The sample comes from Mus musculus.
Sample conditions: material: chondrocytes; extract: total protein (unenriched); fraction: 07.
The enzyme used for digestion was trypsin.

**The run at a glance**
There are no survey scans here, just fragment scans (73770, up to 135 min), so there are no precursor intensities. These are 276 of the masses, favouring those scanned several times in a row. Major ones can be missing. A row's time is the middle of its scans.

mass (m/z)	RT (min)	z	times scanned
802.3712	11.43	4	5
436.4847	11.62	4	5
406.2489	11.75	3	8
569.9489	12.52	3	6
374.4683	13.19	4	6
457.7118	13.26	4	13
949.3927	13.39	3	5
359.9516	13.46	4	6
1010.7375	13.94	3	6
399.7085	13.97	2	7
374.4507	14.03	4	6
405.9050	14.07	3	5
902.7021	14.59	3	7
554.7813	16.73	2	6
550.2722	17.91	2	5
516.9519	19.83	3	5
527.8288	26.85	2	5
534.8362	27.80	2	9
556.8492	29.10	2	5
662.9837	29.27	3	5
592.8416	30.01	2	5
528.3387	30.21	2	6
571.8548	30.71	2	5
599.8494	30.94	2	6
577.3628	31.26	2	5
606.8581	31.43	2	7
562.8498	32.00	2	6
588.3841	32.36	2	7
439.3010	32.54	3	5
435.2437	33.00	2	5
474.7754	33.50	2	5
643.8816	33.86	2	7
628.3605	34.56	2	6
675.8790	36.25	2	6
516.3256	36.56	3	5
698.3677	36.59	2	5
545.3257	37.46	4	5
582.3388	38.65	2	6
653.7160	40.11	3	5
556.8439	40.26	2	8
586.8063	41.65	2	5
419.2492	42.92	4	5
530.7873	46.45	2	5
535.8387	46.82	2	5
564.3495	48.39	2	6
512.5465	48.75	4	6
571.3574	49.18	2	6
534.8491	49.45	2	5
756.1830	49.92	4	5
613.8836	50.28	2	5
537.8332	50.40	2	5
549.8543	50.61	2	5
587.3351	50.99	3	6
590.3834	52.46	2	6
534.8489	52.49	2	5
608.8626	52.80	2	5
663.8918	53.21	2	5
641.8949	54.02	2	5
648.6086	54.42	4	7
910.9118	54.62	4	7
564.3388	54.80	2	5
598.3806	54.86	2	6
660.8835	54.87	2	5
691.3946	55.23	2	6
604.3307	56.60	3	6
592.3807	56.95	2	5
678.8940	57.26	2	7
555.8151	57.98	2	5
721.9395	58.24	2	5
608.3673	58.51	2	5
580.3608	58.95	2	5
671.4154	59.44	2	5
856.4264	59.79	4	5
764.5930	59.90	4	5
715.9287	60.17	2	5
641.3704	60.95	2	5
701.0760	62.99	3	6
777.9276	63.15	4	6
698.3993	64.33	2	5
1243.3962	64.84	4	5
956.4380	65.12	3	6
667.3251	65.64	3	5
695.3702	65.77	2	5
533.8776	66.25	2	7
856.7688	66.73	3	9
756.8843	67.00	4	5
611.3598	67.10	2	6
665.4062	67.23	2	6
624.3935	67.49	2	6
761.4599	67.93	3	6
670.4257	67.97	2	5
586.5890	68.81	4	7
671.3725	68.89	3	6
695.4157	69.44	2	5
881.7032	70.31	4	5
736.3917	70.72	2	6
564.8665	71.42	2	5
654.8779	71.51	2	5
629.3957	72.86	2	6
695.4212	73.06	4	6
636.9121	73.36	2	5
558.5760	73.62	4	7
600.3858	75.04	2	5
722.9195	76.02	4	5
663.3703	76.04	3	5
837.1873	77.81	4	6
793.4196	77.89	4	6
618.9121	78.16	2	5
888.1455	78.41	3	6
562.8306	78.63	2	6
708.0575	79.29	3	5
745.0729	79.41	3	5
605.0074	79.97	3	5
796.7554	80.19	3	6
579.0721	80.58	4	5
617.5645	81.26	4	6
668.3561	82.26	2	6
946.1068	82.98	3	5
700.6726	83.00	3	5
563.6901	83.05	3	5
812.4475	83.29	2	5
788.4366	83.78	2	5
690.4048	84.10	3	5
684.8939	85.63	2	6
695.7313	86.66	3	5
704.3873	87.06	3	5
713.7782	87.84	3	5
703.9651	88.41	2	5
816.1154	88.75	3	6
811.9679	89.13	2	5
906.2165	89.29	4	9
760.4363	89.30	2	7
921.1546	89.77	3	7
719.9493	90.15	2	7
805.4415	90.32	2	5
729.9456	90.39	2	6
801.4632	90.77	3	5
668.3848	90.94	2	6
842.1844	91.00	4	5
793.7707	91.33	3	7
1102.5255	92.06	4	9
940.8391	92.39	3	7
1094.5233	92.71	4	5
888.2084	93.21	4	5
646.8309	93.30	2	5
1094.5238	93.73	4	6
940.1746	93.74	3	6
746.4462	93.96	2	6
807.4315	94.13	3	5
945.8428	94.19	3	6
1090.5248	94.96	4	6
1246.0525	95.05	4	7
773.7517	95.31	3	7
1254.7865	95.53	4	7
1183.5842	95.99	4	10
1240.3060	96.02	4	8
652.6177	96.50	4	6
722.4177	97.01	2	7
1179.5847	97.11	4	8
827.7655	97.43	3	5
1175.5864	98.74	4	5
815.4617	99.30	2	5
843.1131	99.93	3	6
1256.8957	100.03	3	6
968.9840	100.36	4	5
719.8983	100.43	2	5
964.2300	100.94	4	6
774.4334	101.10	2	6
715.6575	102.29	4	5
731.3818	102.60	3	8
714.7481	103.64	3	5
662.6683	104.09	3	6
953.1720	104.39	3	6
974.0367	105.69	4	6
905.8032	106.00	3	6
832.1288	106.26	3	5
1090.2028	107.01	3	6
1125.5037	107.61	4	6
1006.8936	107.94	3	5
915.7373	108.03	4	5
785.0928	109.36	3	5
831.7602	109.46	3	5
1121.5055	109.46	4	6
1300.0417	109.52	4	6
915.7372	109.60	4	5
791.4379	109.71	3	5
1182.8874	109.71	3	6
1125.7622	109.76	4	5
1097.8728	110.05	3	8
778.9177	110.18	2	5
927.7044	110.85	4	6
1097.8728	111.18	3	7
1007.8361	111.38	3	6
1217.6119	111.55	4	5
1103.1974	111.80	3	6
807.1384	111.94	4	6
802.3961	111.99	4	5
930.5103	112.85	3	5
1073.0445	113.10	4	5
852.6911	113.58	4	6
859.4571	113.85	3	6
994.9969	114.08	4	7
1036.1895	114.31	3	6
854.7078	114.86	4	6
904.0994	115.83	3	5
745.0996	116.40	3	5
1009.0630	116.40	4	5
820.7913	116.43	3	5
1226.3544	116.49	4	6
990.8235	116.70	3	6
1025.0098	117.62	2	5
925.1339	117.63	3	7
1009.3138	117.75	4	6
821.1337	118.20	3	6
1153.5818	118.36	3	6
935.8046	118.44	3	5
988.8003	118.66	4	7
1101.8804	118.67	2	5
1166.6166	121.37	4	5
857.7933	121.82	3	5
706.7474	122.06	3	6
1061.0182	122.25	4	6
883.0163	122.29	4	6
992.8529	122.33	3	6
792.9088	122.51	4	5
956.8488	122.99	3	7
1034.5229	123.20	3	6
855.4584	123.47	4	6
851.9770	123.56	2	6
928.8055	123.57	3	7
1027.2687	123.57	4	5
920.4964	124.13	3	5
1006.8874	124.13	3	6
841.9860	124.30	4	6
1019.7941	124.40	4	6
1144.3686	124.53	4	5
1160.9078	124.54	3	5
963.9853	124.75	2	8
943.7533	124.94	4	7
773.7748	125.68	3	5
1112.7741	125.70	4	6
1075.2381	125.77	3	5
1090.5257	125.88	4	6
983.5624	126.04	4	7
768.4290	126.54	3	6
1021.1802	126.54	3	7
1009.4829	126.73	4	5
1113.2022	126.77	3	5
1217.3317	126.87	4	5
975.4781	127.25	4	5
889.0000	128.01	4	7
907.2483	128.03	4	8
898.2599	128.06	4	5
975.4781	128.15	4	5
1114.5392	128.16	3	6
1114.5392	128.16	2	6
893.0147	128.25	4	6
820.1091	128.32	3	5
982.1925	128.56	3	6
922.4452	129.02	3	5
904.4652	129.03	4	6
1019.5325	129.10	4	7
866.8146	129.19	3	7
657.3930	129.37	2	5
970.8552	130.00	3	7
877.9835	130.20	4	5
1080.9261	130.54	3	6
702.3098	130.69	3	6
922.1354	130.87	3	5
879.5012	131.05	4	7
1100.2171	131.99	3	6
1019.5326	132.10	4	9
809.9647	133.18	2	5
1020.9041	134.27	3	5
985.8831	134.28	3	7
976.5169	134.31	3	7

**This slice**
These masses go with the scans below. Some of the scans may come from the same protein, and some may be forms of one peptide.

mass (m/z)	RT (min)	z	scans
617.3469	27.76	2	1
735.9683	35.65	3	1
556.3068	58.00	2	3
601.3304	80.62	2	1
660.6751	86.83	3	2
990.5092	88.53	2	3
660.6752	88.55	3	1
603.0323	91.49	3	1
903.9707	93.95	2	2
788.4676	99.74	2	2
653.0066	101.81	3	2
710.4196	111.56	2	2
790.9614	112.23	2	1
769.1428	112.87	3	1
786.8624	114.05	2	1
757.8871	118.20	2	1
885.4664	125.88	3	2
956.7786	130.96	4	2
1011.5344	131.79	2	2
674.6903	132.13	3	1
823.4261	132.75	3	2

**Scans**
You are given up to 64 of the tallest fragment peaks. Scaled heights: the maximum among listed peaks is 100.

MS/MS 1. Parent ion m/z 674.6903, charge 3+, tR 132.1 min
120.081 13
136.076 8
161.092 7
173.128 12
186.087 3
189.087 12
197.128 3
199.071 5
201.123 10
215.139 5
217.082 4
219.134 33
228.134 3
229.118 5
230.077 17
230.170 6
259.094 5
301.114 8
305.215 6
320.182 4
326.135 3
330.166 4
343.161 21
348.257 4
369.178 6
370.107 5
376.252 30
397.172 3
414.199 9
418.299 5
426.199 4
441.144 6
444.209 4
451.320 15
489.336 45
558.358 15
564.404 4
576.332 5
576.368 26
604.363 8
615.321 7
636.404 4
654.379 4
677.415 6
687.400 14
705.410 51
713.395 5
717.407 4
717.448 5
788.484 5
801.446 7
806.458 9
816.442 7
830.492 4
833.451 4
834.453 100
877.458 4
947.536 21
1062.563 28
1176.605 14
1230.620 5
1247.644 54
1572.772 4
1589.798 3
Assignments: {"219.134": "y2", "320.182": "y3", "376.252": "b1", "489.336": "b2", "576.368": "b3", "705.410": "b4", "834.453": "b5", "947.536": "b6", "1062.563": "b7", "1176.605": "b8", "1247.644": "b9", "1589.798": "b12", "201.123": "y2-H2O", "558.358": "b3-H2O", "687.400": "b4-H2O", "816.442": "b5-H2O", "1230.620": "b9-NH3", "1572.772": "b12-NH3", "348.257": "a1", "677.415": "a4", "806.458": "a5", "161.092": "int. TS-CO", "186.087": "int. NA", "189.087": "int. TS", "197.128": "int. IT-H2O", "199.071": "int. SE-H2O", "215.139": "int. IT", "217.082": "int. SE", "228.134": "int. LN", "229.118": "int. LD", "230.077": "int. DN", "259.094": "int. EE", "301.114": "int. DNA", "330.166": "int. ISE", "343.161": "int. LDN", "414.199": "int. LDNA", "444.209": "int. NDIT", "305.215": "intact tag"}
Interpretation: [TMTpro]-AISEELDNALNDITSL
Posterior probability: 99%
Runners-up: none close

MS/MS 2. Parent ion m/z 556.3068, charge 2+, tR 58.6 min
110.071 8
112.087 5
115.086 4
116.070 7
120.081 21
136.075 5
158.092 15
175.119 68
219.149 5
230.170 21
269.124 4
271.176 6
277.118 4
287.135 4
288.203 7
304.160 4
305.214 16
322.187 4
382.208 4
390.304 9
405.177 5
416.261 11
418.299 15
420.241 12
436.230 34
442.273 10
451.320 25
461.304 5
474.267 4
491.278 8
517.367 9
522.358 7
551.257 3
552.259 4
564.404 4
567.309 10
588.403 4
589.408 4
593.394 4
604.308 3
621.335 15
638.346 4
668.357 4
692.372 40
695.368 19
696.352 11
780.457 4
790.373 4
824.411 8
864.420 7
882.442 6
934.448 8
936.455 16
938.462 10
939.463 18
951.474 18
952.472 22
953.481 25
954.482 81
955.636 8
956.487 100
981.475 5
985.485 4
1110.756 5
Assignments: {"175.119": "y1", "304.160": "y2", "474.267": "y4", "621.335": "y5", "491.278": "b2", "638.346": "b3", "695.368": "b4", "158.092": "y1-NH3", "287.135": "y2-NH3", "604.308": "y5-NH3", "112.087": "immonium R-NH3", "120.081": "immonium F", "305.214": "intact tag"}
Interpretation: [TMTpro]-GEFGLER
Posterior probability: 95%
Runners-up: none close

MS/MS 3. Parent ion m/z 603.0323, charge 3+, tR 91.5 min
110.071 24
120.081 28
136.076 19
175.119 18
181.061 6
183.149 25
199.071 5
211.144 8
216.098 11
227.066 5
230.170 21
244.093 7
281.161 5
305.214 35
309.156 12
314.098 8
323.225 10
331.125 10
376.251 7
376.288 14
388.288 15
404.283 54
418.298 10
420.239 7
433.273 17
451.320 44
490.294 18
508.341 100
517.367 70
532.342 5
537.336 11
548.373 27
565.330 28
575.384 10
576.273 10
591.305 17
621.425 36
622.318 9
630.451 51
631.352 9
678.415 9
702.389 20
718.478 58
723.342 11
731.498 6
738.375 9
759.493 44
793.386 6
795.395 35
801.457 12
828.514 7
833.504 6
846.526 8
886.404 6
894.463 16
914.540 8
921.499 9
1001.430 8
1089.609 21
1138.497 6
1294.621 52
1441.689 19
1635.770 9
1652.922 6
Assignments: {"451.320": "y1", "508.341": "y2", "621.425": "y3", "718.478": "y4", "833.504": "y5", "404.283": "b1", "517.367": "b2", "630.451": "b3", "759.493": "b4", "846.526": "b5", "1089.609": "b7", "828.514": "b5-H2O", "376.288": "a1", "731.498": "a4", "183.149": "int. PL-CO", "211.144": "int. PL", "216.098": "int. SQ", "244.093": "int. QD", "331.125": "int. SQD", "305.214": "intact tag"}
Interpretation: [TMTpro]-VILESQDPLGK[TMTpro]
Posterior probability: 99%
Runners-up: none close

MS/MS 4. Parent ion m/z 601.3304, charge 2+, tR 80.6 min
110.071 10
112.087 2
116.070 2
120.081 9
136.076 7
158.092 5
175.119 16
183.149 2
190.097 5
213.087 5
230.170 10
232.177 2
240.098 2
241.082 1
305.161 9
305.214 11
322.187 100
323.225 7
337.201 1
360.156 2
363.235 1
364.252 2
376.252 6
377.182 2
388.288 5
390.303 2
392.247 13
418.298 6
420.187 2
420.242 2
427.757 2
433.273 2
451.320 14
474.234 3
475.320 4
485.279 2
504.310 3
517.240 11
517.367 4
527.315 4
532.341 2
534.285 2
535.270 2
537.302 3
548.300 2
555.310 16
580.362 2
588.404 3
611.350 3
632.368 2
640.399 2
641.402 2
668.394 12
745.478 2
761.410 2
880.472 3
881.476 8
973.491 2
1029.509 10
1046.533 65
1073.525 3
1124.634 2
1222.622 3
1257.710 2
Assignments: {"175.119": "y1", "322.187": "y2", "392.247": "b1", "555.310": "b2", "668.394": "b3", "880.472": "b5", "158.092": "y1-NH3", "305.161": "y2-NH3", "420.187": "y3-NH3", "517.240": "y4-NH3", "537.302": "b2-H2O", "364.252": "a1", "527.315": "a2", "640.399": "a3", "213.087": "int. PD", "360.156": "int. PDF", "112.087": "immonium R-NH3", "120.081": "immonium F", "136.076": "immonium Y", "305.214": "intact tag"}
Interpretation: [TMTpro]-SYLPDFR
Posterior probability: 50%
Runners-up: none close

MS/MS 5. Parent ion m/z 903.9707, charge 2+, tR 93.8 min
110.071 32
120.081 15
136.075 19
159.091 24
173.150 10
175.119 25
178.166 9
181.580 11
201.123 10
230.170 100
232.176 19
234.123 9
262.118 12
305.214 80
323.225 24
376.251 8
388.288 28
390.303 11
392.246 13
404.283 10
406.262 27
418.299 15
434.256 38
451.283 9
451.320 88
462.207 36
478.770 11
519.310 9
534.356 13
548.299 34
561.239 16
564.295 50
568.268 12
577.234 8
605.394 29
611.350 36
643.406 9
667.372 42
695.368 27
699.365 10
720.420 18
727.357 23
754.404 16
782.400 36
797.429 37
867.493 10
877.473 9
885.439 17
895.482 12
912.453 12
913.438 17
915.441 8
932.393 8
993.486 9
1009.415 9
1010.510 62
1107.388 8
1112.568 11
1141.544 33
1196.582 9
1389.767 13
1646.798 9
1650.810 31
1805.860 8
Assignments: {"451.320": "y1", "611.350": "y2", "797.429": "y3", "912.453": "y4", "1112.568": "y6", "434.256": "b1", "548.299": "b2", "695.368": "b3", "782.400": "b4", "895.482": "b5", "1010.510": "b6", "1196.582": "b7", "877.473": "b5-H2O", "993.486": "b6-NH3", "406.262": "a1", "667.372": "a3", "754.404": "a4", "867.493": "a5", "120.081": "immonium F", "159.091": "immonium W", "305.214": "intact tag"}
Interpretation: [TMTpro]-ENFSLDWC[Carbamidomethyl]K[TMTpro]
Posterior probability: 99%
Runners-up: none close

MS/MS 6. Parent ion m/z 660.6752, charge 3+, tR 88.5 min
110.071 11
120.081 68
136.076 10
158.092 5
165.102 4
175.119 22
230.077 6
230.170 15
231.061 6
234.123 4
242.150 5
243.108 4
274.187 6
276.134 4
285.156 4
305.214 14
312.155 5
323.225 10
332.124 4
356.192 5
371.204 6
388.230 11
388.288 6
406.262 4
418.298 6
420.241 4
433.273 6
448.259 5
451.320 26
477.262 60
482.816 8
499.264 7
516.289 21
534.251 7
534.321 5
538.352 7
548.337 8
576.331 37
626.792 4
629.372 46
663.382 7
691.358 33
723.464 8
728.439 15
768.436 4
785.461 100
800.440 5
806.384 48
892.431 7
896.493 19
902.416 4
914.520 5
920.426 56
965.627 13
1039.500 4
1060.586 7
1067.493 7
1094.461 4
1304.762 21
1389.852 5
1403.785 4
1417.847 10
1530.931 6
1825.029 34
Assignments: {"175.119": "y1", "274.187": "y2", "388.230": "y3", "516.289": "y4", "629.372": "y5", "728.439": "y6", "785.461": "y7", "1060.586": "y9", "477.262": "b2", "576.331": "b3", "691.358": "b4", "806.384": "b5", "920.426": "b6", "1067.493": "b7", "158.092": "y1-NH3", "371.204": "y3-NH3", "499.264": "y4-NH3", "768.436": "y7-NH3", "896.493": "y8-NH3", "902.416": "b6-H2O", "548.337": "a3", "892.431": "a6", "1039.500": "a7", "230.077": "int. DN", "231.061": "int. N[Deamidated]D", "242.150": "int. LQ", "243.108": "int. QN", "276.134": "int. FQ", "285.156": "int. QGV", "356.192": "int. LQN", "120.081": "immonium F", "305.214": "intact tag"}
Interpretation: [TMTpro]-GDVN[Deamidated]DNFQGVLQNVR
Posterior probability: 99%
Runners-up: none close

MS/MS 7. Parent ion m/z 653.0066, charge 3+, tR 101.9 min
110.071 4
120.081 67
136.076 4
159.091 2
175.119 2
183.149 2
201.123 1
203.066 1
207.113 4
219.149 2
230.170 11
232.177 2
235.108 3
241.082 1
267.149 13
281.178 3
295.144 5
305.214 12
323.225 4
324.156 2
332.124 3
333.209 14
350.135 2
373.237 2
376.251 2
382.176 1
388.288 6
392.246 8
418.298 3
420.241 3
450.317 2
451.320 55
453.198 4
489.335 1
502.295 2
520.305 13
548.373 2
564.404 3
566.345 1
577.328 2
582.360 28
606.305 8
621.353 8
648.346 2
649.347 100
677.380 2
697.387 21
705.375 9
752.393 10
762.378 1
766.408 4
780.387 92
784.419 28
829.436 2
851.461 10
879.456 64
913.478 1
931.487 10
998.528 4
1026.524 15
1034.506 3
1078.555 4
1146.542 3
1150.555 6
Assignments: {"451.320": "y1", "582.360": "y2", "697.387": "y3", "784.419": "y4", "931.487": "y5", "1078.555": "y6", "392.246": "b1", "520.305": "b2", "649.347": "b3", "780.387": "b4", "879.456": "b5", "1026.524": "b6", "766.408": "y4-H2O", "913.478": "y5-H2O", "502.295": "b2-H2O", "762.378": "b4-H2O", "621.353": "a3", "752.393": "a4", "851.461": "a5", "998.528": "a6", "203.066": "int. SD", "207.113": "int. FS-CO", "235.108": "int. FS", "267.149": "int. FF-CO", "295.144": "int. FF", "332.124": "int. FSD-H2O", "350.135": "int. FSD", "382.176": "int. FFS", "120.081": "immonium F", "305.214": "intact tag"}
Interpretation: [TMTpro]-SQEMVFFSDMK[TMTpro]
Posterior probability: 99%
Runners-up: none close

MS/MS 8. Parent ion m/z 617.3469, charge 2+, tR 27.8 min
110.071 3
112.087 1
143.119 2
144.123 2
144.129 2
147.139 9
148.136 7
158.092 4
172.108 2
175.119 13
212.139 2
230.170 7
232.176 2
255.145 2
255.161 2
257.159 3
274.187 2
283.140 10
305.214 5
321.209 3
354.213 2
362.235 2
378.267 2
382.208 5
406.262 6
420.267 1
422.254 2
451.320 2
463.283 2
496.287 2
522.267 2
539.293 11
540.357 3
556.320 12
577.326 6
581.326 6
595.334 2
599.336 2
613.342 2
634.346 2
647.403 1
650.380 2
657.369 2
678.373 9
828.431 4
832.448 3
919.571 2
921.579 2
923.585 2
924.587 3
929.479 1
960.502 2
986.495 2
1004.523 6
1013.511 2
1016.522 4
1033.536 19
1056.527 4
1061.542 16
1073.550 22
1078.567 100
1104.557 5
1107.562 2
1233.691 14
Assignments: {"175.119": "y1", "274.187": "y2", "556.320": "y5", "657.369": "y6", "828.431": "y8", "406.262": "b1", "463.283": "b2", "577.326": "b3", "678.373": "b4", "832.448": "b6", "960.502": "b7", "158.092": "y1-NH3", "257.159": "y2-NH3", "539.293": "y5-NH3", "378.267": "a1", "650.380": "a4", "1233.691": "precursor", "283.140": "int. PGQ", "382.208": "int. PGQV", "112.087": "immonium R-NH3", "305.214": "intact tag"}
Interpretation: [TMTpro]-TGNTPGQVR
Posterior probability: 99%
Runners-up: none close

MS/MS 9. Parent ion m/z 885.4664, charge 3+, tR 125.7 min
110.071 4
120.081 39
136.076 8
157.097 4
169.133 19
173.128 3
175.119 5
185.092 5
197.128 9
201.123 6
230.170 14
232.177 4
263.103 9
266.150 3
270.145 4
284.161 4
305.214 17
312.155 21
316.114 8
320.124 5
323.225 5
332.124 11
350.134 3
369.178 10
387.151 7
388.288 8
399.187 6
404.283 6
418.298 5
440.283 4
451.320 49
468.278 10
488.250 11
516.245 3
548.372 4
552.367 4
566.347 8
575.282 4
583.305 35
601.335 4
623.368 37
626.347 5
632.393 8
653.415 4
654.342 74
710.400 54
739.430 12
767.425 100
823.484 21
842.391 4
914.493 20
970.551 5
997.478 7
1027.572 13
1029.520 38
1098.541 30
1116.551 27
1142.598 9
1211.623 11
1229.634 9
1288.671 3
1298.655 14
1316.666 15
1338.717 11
Assignments: {"451.320": "y1", "566.347": "y2", "623.368": "y3", "710.400": "y4", "823.484": "y5", "970.551": "y6", "1027.572": "y7", "1142.598": "y8", "1338.717": "y10", "468.278": "b1", "583.305": "b2", "654.342": "b3", "767.425": "b4", "914.493": "b5", "1029.520": "b6", "1116.551": "b7", "1229.634": "b8", "1316.666": "b9", "1098.541": "b7-H2O", "1211.623": "b8-H2O", "1298.655": "b9-H2O", "440.283": "a1", "626.347": "a3", "739.430": "a4", "1288.671": "a9", "157.097": "int. SP-CO", "169.133": "int. PV-CO", "173.128": "int. SL-CO", "185.092": "int. SP", "197.128": "int. PV", "201.123": "int. SL", "263.103": "int. FD", "266.150": "int. SPV-H2O", "284.161": "int. SPV", "312.155": "int. PVD", "320.124": "int. DGF", "332.124": "int. FDS-H2O", "350.134": "int. FDS", "369.178": "int. PVDG", "399.187": "int. SPVD", "516.245": "int. PVDGF", "120.081": "immonium F", "136.076": "immonium Y", "305.214": "intact tag"}
Interpretation: [TMTpro]-YDAIFDSLSPVDGFLSGDK[TMTpro]
Posterior probability: 99%
Runners-up: none close

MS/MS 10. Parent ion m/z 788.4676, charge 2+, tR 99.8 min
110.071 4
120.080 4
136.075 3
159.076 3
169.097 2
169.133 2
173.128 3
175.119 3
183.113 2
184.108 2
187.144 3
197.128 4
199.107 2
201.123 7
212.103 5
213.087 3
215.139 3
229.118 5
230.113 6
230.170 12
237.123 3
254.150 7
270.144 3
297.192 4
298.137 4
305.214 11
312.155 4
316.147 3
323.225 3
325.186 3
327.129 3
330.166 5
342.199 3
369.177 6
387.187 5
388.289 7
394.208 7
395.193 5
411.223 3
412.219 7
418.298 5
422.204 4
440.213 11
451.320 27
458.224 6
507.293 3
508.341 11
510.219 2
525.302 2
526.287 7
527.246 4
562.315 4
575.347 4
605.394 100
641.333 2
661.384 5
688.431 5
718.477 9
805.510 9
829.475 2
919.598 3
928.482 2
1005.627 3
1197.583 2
Assignments: {"451.320": "y1", "508.341": "y2", "605.394": "y3", "718.477": "y4", "805.510": "y5", "1005.627": "y7", "230.113": "b3", "458.224": "b5", "212.103": "b3-H2O", "325.186": "b4-H2O", "440.213": "b5-H2O", "159.076": "int. GT", "173.128": "int. LS-CO", "183.113": "int. LS-H2O", "187.144": "int. TL-CO", "197.128": "int. TL-H2O", "201.123": "int. LS", "215.139": "int. TL", "229.118": "int. LD", "312.155": "int. TLD-H2O", "330.166": "int. TLD", "387.187": "int. GTLD", "305.214": "intact tag"}
Interpretation: AGTLDLSLSLPGK[TMTpro]
Posterior probability: 99%
Runners-up: none close

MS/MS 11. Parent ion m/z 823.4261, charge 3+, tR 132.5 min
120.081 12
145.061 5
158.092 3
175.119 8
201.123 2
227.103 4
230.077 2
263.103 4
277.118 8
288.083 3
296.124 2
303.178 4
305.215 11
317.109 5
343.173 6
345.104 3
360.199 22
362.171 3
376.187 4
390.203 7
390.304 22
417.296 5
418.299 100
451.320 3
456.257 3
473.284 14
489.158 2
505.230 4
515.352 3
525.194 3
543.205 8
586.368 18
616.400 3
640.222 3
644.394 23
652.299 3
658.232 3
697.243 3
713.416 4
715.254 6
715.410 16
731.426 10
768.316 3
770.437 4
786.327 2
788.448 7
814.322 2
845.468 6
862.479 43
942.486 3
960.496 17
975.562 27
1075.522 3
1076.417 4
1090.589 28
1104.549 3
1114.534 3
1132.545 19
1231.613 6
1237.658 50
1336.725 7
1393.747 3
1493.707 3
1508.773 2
Assignments: {"175.119": "y1", "303.178": "y3", "360.199": "y4", "473.284": "y5", "586.368": "y6", "715.410": "y7", "862.479": "y8", "975.562": "y9", "1090.589": "y10", "1237.658": "y11", "1336.725": "y12", "1393.747": "y13", "1508.773": "y14", "418.299": "b1", "515.352": "b2", "644.394": "b3", "731.426": "b4", "788.448": "b5", "845.468": "b6", "960.496": "b7", "1075.522": "b8", "1132.545": "b9", "1231.613": "b10", "1493.707": "b12", "158.092": "y1-NH3", "343.173": "y4-NH3", "456.257": "y5-NH3", "713.416": "b4-H2O", "770.437": "b5-H2O", "942.486": "b7-H2O", "1114.534": "b9-H2O", "390.304": "a1", "616.400": "a3", "1104.549": "a9", "145.061": "int. SG", "227.103": "int. PE", "230.077": "int. GGD", "263.103": "int. FD", "277.118": "int. FE", "288.083": "int. GDN[Deamidated]", "317.109": "int. SGGD", "345.104": "int. GGDN[Deamidated]", "362.171": "int. VFD", "376.187": "int. FDI", "390.203": "int. IFE", "505.230": "int. DIFE", "543.205": "int. PESGGD", "120.081": "immonium F", "305.215": "intact tag"}
Interpretation: [TMTpro]-IPESGGDN[Deamidated]GVFDIFELIGGAR
Posterior probability: 99%
Runners-up: none close

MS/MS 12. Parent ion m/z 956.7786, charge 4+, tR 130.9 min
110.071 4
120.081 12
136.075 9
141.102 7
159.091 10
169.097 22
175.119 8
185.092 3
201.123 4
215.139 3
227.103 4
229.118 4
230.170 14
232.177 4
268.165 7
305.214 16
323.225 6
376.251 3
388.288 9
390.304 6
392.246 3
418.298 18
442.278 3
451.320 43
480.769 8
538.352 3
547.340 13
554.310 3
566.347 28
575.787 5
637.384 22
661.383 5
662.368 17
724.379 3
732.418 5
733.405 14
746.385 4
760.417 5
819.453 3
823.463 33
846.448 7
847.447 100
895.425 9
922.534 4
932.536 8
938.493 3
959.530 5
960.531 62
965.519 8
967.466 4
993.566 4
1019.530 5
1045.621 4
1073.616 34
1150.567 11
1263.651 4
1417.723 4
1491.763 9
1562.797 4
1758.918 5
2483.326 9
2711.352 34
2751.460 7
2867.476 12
Assignments: {"451.320": "y1", "566.347": "y2", "637.384": "y3", "823.463": "y4", "922.534": "y5", "993.566": "y6", "2751.460": "y19", "418.298": "b1", "547.340": "b2", "662.368": "b3", "733.405": "b4", "847.447": "b5", "960.531": "b6", "1073.616": "b7", "390.304": "a1", "819.453": "a5", "932.536": "a6", "1045.621": "a7", "141.102": "int. PA-CO", "169.097": "int. PA", "201.123": "int. DL-CO", "229.118": "int. DL", "268.165": "int. PAV", "760.417": "int. PDDK[TMTpro]", "120.081": "immonium F", "159.091": "immonium W", "305.214": "intact tag"}
Interpretation: [TMTpro]-IEN[Deamidated]ANLIPAVPDDK[TMTpro]FQDLLDAVWADK[TMTpro]
Posterior probability: 80%
Runners-up: [TMTpro]-IENAN[Deamidated]LIPAVPDDK[TMTpro]FQDLLDAVWADK[TMTpro] 20%
These differ only in where the modification sits.

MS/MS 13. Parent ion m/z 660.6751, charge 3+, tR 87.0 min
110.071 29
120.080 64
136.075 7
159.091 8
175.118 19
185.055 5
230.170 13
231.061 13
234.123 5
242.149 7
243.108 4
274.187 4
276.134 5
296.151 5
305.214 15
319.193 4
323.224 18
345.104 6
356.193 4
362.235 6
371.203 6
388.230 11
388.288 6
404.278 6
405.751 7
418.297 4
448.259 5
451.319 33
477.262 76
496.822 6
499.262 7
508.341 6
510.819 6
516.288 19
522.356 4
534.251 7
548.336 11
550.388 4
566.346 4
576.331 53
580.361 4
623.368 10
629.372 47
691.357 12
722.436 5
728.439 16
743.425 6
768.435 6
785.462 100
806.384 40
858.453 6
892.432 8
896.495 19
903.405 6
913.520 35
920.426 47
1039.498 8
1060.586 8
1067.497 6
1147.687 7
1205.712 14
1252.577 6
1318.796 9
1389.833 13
The same precursor as scan 6, but 2 min earlier. Recurring here: that scan's y1, y2, y3, y4, y5, y6, y7 and y9.
Assignments: {"175.118": "y1", "274.187": "y2", "388.230": "y3", "516.288": "y4", "629.372": "y5", "728.439": "y6", "785.462": "y7", "913.520": "y8", "1060.586": "y9", "362.235": "b1", "477.262": "b2", "576.331": "b3", "691.357": "b4", "806.384": "b5", "920.426": "b6", "1067.497": "b7", "1252.577": "b9", "371.203": "y3-NH3", "499.262": "y4-NH3", "768.435": "y7-NH3", "896.495": "y8-NH3", "903.405": "b6-NH3", "548.336": "a3", "892.432": "a6", "1039.498": "a7", "231.061": "int. N[Deamidated]D", "242.149": "int. LQ", "243.108": "int. QN", "276.134": "int. FQ", "345.104": "int. N[Deamidated]DN", "356.193": "int. LQN", "120.080": "immonium F", "305.214": "intact tag"}
Interpretation: [TMTpro]-GDVN[Deamidated]DNFQGVLQNVR
Posterior probability: 99%
Runners-up: none close

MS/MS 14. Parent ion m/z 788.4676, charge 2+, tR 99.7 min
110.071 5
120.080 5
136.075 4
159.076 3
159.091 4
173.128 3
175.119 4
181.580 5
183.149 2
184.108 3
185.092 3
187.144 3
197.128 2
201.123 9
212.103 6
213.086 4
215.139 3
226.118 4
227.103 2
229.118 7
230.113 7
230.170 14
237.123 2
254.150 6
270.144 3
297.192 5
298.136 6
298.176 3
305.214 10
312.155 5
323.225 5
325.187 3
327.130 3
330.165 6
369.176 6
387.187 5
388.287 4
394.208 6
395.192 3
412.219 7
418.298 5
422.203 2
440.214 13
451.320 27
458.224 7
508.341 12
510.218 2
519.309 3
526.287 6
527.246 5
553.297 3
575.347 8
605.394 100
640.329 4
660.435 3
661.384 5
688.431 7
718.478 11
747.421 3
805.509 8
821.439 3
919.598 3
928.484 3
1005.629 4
The same precursor as scan 10 and at about the same time. Shared peaks include scan 10's b3, b5, y1, y2, y3, y4, y5 and y7.
Assignments: {"451.320": "y1", "508.341": "y2", "605.394": "y3", "718.478": "y4", "805.509": "y5", "1005.629": "y7", "230.113": "b3", "458.224": "b5", "212.103": "b3-H2O", "325.187": "b4-H2O", "440.214": "b5-H2O", "553.297": "b6-H2O", "640.329": "b7-H2O", "159.076": "int. GT", "173.128": "int. LS-CO", "187.144": "int. TL-CO", "197.128": "int. TL-H2O", "201.123": "int. LS", "215.139": "int. TL", "229.118": "int. LD", "298.176": "int. SLP", "312.155": "int. TLD-H2O", "330.165": "int. TLD", "387.187": "int. GTLD", "305.214": "intact tag"}
Interpretation: AGTLDLSLSLPGK[TMTpro]
Posterior probability: 99%
Runners-up: none close

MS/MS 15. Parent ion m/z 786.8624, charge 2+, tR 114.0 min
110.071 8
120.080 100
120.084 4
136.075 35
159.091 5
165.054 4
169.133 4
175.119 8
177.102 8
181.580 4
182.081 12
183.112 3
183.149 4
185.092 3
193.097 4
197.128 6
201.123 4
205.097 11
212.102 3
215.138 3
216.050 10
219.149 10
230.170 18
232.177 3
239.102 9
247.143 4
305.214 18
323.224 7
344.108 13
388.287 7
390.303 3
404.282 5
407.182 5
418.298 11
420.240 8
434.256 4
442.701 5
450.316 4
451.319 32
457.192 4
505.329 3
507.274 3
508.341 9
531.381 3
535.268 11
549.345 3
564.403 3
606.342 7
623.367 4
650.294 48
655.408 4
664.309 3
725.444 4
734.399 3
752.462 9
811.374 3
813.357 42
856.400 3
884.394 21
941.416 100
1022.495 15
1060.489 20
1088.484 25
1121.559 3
Assignments: {"182.081": "y1", "239.102": "y2", "420.240": "b1", "535.268": "b2", "650.294": "b3", "813.357": "b4", "884.394": "b5", "941.416": "b6", "1088.484": "b7", "507.274": "a2", "856.400": "a5", "1060.489": "a7", "177.102": "int. GF-CO", "205.097": "int. GF", "219.149": "int. FV-CO", "247.143": "int. FV", "120.080": "immonium F", "136.075": "immonium Y", "305.214": "intact tag"}
Interpretation: [TMTpro]-DDDYAGFVFGY
Posterior probability: 99%
Runners-up: none close

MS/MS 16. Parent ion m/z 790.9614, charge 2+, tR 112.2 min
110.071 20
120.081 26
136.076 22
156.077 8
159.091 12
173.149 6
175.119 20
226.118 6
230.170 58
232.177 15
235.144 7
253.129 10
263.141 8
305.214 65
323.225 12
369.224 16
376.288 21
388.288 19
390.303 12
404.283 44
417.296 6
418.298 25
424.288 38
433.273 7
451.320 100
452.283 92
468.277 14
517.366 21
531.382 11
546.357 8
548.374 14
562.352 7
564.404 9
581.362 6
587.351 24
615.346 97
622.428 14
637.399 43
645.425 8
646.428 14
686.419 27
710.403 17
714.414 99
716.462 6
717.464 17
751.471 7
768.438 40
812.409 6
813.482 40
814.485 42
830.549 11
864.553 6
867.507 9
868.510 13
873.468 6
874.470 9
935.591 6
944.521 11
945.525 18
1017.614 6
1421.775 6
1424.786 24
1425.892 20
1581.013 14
Assignments: {"451.320": "y1", "637.399": "y2", "768.438": "y3", "867.507": "y4", "452.283": "b1", "615.346": "b2", "714.414": "b3", "813.482": "b4", "944.521": "b5", "424.288": "a1", "587.351": "a2", "686.419": "a3", "235.144": "int. YV-CO", "263.141": "int. YV", "120.081": "immonium F", "136.076": "immonium Y", "159.091": "immonium W", "305.214": "intact tag"}
Interpretation: [TMTpro]-FYVVMWK[TMTpro]
Posterior probability: 99%
Runners-up: none close

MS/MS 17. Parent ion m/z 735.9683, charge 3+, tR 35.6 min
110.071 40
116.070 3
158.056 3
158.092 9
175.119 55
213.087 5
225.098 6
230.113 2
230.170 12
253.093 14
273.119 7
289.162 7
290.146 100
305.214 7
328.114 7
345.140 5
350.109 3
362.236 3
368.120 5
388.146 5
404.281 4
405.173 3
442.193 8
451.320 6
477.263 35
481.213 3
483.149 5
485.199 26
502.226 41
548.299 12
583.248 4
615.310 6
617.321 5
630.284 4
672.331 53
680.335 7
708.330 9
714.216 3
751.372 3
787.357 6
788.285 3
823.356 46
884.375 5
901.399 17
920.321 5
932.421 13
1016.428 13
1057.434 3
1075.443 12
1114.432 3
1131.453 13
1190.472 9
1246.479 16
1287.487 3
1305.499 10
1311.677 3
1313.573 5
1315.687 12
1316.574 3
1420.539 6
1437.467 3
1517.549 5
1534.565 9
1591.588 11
Assignments: {"175.119": "y1", "290.146": "y2", "405.173": "y3", "502.226": "y4", "615.310": "y5", "672.331": "y6", "787.357": "y7", "901.399": "y8", "1016.428": "y9", "1131.453": "y10", "1246.479": "y11", "362.236": "b1", "477.263": "b2", "548.299": "b3", "708.330": "b4", "823.356": "b5", "1075.443": "b7", "1190.472": "b8", "1305.499": "b9", "1534.565": "b11", "1591.588": "b12", "158.092": "y1-NH3", "273.119": "y2-NH3", "388.146": "y3-NH3", "485.199": "y4-NH3", "884.375": "y8-NH3", "1114.432": "y10-NH3", "1057.434": "b7-H2O", "1287.487": "b9-H2O", "1517.549": "b11-NH3", "680.335": "a4", "213.087": "int. PD", "225.098": "int. DH-CO", "253.093": "int. DH", "328.114": "int. PDD", "368.120": "int. DHD", "483.149": "int. DHDD", "110.071": "immonium H", "305.214": "intact tag"}
Interpretation: [TMTpro]-GDAC[Carbamidomethyl]DHDDDNDGIPDDR
Posterior probability: 99%
Runners-up: none close

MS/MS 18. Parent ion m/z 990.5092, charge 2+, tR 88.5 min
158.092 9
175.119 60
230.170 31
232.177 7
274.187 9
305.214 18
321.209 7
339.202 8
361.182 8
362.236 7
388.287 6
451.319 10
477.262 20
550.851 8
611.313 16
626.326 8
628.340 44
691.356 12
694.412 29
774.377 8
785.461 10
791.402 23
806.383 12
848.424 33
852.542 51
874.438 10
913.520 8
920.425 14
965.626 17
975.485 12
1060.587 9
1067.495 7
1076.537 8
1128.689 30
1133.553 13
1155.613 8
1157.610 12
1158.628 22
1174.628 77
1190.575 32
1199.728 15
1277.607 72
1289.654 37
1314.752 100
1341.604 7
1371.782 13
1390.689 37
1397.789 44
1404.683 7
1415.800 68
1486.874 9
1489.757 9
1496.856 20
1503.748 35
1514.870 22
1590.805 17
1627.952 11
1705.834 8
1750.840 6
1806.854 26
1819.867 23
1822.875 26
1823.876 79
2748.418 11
The same neutral mass as scan 6, at another charge and at about the same time. The peaks in common include scan 6's b4, b5, b6, b7, y1, y2, y7 and y9.
Assignments: {"175.119": "y1", "274.187": "y2", "785.461": "y7", "913.520": "y8", "1060.587": "y9", "1174.628": "y10", "1289.654": "y11", "1404.683": "y12", "1503.748": "y13", "362.236": "b1", "477.262": "b2", "691.356": "b4", "806.383": "b5", "920.425": "b6", "1067.495": "b7", "158.092": "y1-NH3", "1157.610": "y10-NH3", "305.214": "intact tag"}
Interpretation: [TMTpro]-GDVN[Deamidated]DNFQGVLQNVR
Posterior probability: 99%
Runners-up: none close

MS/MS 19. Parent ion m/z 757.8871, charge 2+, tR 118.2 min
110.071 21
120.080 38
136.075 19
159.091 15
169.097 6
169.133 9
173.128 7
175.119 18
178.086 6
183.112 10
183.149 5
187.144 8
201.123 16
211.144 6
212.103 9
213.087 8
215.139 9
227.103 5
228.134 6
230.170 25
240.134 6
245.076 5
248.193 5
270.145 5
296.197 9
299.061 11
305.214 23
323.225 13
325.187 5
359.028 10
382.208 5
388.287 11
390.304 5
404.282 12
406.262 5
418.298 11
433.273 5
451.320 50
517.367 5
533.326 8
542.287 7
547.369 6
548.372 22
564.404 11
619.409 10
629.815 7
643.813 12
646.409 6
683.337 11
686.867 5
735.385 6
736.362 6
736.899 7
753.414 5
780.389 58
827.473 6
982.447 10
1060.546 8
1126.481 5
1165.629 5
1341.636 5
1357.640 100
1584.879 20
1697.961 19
Assignments: no ion series assigned
Interpretation: no reliable match

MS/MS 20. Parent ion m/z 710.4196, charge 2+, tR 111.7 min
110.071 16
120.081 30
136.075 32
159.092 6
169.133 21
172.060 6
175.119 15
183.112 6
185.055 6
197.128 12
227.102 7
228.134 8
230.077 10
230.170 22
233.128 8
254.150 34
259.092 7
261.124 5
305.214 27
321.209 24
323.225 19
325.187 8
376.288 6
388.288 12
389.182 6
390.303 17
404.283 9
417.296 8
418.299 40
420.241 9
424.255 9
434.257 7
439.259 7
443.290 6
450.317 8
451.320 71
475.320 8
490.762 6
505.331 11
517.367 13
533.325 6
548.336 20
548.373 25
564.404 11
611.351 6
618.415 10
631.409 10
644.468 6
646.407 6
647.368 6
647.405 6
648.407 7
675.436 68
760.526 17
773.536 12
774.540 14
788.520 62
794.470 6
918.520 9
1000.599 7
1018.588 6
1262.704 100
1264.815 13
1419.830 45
Assignments: no ion series assigned
Interpretation: unidentified

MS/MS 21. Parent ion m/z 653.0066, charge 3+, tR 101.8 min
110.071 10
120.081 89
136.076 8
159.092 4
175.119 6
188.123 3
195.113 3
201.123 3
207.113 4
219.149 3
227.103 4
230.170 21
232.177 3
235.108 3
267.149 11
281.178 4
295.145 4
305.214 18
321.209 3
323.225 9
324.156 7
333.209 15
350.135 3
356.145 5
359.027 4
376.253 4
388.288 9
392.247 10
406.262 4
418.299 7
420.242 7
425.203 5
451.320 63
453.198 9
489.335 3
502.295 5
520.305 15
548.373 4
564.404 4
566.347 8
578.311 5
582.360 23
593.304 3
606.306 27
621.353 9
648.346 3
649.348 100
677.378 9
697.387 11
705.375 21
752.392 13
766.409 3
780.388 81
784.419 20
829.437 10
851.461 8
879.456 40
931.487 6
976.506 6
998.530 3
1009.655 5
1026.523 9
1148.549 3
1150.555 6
The same precursor as scan 7 and at about the same time. Shared peaks include scan 7's b4, b5, b6, y1, y2, y3, y4 and y5.
Assignments: {"451.320": "y1", "582.360": "y2", "697.387": "y3", "784.419": "y4", "931.487": "y5", "392.247": "b1", "520.305": "b2", "649.348": "b3", "780.388": "b4", "879.456": "b5", "1026.523": "b6", "766.409": "y4-H2O", "502.295": "b2-H2O", "621.353": "a3", "752.392": "a4", "851.461": "a5", "998.530": "a6", "207.113": "int. FS-CO", "235.108": "int. FS", "267.149": "int. FF-CO", "295.145": "int. FF", "350.135": "int. FSD", "120.081": "immonium F", "305.214": "intact tag"}
Interpretation: [TMTpro]-SQEMVFFSDMK[TMTpro]
Posterior probability: 99%
Runners-up: none close

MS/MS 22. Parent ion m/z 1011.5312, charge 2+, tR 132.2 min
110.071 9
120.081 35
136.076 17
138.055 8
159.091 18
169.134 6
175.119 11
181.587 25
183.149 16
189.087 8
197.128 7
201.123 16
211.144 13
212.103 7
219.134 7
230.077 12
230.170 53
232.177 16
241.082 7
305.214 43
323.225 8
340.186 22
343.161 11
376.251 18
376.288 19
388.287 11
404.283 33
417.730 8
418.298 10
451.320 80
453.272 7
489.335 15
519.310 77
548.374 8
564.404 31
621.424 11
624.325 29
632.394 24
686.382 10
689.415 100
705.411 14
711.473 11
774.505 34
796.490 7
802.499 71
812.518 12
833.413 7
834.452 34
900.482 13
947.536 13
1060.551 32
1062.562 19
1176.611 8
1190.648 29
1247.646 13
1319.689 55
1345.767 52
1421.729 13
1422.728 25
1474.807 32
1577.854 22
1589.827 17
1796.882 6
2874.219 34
The same neutral mass as scan 1, in a different charge state and at about the same time. Shared peaks include scan 1's b2, b4, b5, b6, b7, b8, b9 and y2.
Assignments: {"219.134": "y2", "376.251": "b1", "489.335": "b2", "705.411": "b4", "834.452": "b5", "947.536": "b6", "1062.562": "b7", "1176.611": "b8", "1247.646": "b9", "201.123": "y2-H2O", "548.374": "a3", "305.214": "intact tag"}
Interpretation: [TMTpro]-AISEELDNALNDITSL
Posterior probability: 90%
Runners-up: none close

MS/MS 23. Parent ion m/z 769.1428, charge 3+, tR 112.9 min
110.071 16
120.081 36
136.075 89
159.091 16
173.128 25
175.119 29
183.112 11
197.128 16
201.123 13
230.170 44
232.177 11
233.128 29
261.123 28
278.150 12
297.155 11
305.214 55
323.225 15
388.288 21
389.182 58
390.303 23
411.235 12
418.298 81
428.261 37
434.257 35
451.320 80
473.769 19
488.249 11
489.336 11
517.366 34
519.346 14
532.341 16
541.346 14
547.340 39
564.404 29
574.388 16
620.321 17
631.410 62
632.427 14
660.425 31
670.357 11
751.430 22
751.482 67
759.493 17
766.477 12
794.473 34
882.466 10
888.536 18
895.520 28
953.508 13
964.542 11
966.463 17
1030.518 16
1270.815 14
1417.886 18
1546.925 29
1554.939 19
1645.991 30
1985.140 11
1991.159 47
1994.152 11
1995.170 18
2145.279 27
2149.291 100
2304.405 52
Assignments: {"175.119": "y1", "428.261": "y4", "541.346": "y5", "751.482": "y7", "1270.815": "y9", "1417.886": "y10", "1546.925": "y11", "1645.991": "y12", "434.257": "b1", "547.340": "b2", "660.425": "b3", "759.493": "b4", "888.536": "b5", "1554.939": "b8", "411.235": "y4-NH3", "519.346": "a2", "632.427": "a3", "120.081": "immonium F", "305.214": "intact tag"}
Interpretation: [TMTpro]-ELIVEFSK[TMTpro]PLLPVGR
Posterior probability: 99%
Runners-up: none close

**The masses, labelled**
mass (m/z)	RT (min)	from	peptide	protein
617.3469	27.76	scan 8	[TMTpro]-TGNTPGQVR	Thbs1
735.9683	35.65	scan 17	[TMTpro]-GDAC[Carbamidomethyl]DHDDDNDGIPDDR	Thbs1
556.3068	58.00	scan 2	[TMTpro]-GEFGLER	Dtymk
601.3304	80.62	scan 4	[TMTpro]-SYLPDFR (only a guess)	Gfus, if the peptide is right
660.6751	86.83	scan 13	[TMTpro]-GDVN[Deamidated]DNFQGVLQNVR	Thbs1
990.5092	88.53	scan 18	[TMTpro]-GDVN[Deamidated]DNFQGVLQNVR	Thbs1
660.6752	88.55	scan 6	[TMTpro]-GDVN[Deamidated]DNFQGVLQNVR	Thbs1
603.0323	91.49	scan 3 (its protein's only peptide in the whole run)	[TMTpro]-VILESQDPLGK[TMTpro]	Pusl1 (rests on one peptide)
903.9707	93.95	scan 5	[TMTpro]-ENFSLDWC[Carbamidomethyl]K[TMTpro]	Dtymk
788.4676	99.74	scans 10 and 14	AGTLDLSLSLPGK[TMTpro]	Thbs1
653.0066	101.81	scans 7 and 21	[TMTpro]-SQEMVFFSDMK[TMTpro]	Thbs1
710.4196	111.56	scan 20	no label	-
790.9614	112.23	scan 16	[TMTpro]-FYVVMWK[TMTpro]	Thbs1 (or a close relative)
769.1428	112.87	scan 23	[TMTpro]-ELIVEFSK[TMTpro]PLLPVGR	Eif4g3
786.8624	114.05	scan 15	[TMTpro]-DDDYAGFVFGY	Thbs1 (or a close relative)
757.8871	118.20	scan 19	no label	-
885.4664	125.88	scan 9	[TMTpro]-YDAIFDSLSPVDGFLSGDK[TMTpro]	Eps15
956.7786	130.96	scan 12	[TMTpro]-IEN[Deamidated]ANLIPAVPDDK[TMTpro]FQDLLDAVWADK[TMTpro] (site uncertain)	Thbs1
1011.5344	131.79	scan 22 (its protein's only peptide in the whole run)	[TMTpro]-AISEELDNALNDITSL	Tpm2 (rests on one peptide)
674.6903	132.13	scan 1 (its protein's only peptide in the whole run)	[TMTpro]-AISEELDNALNDITSL	Tpm2 (rests on one peptide)
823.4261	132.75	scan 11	[TMTpro]-IPESGGDN[Deamidated]GVFDIFELIGGAR	Thbs1

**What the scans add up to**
- Scans 2 and 5: 2 peptides of Thymidylate kinase (Dtymk, P97930). These scans cover residues 110-118 and 144-150 of its 212 residues.
- Scans 6, 7, 8, 10, 11, 12, 13, 14, 15, 16, 17, 18 and 21: 9 peptides of Thrombospondin-1 (Thbs1, P35441). These scans cover residues 21-41, 61-86, 125-137, 202-216, 891-907, 1019-1029, 1035-1041, 1083-1091 and 1154-1164 of its 1170 residues. 2 of the peptides could also come from a close relative.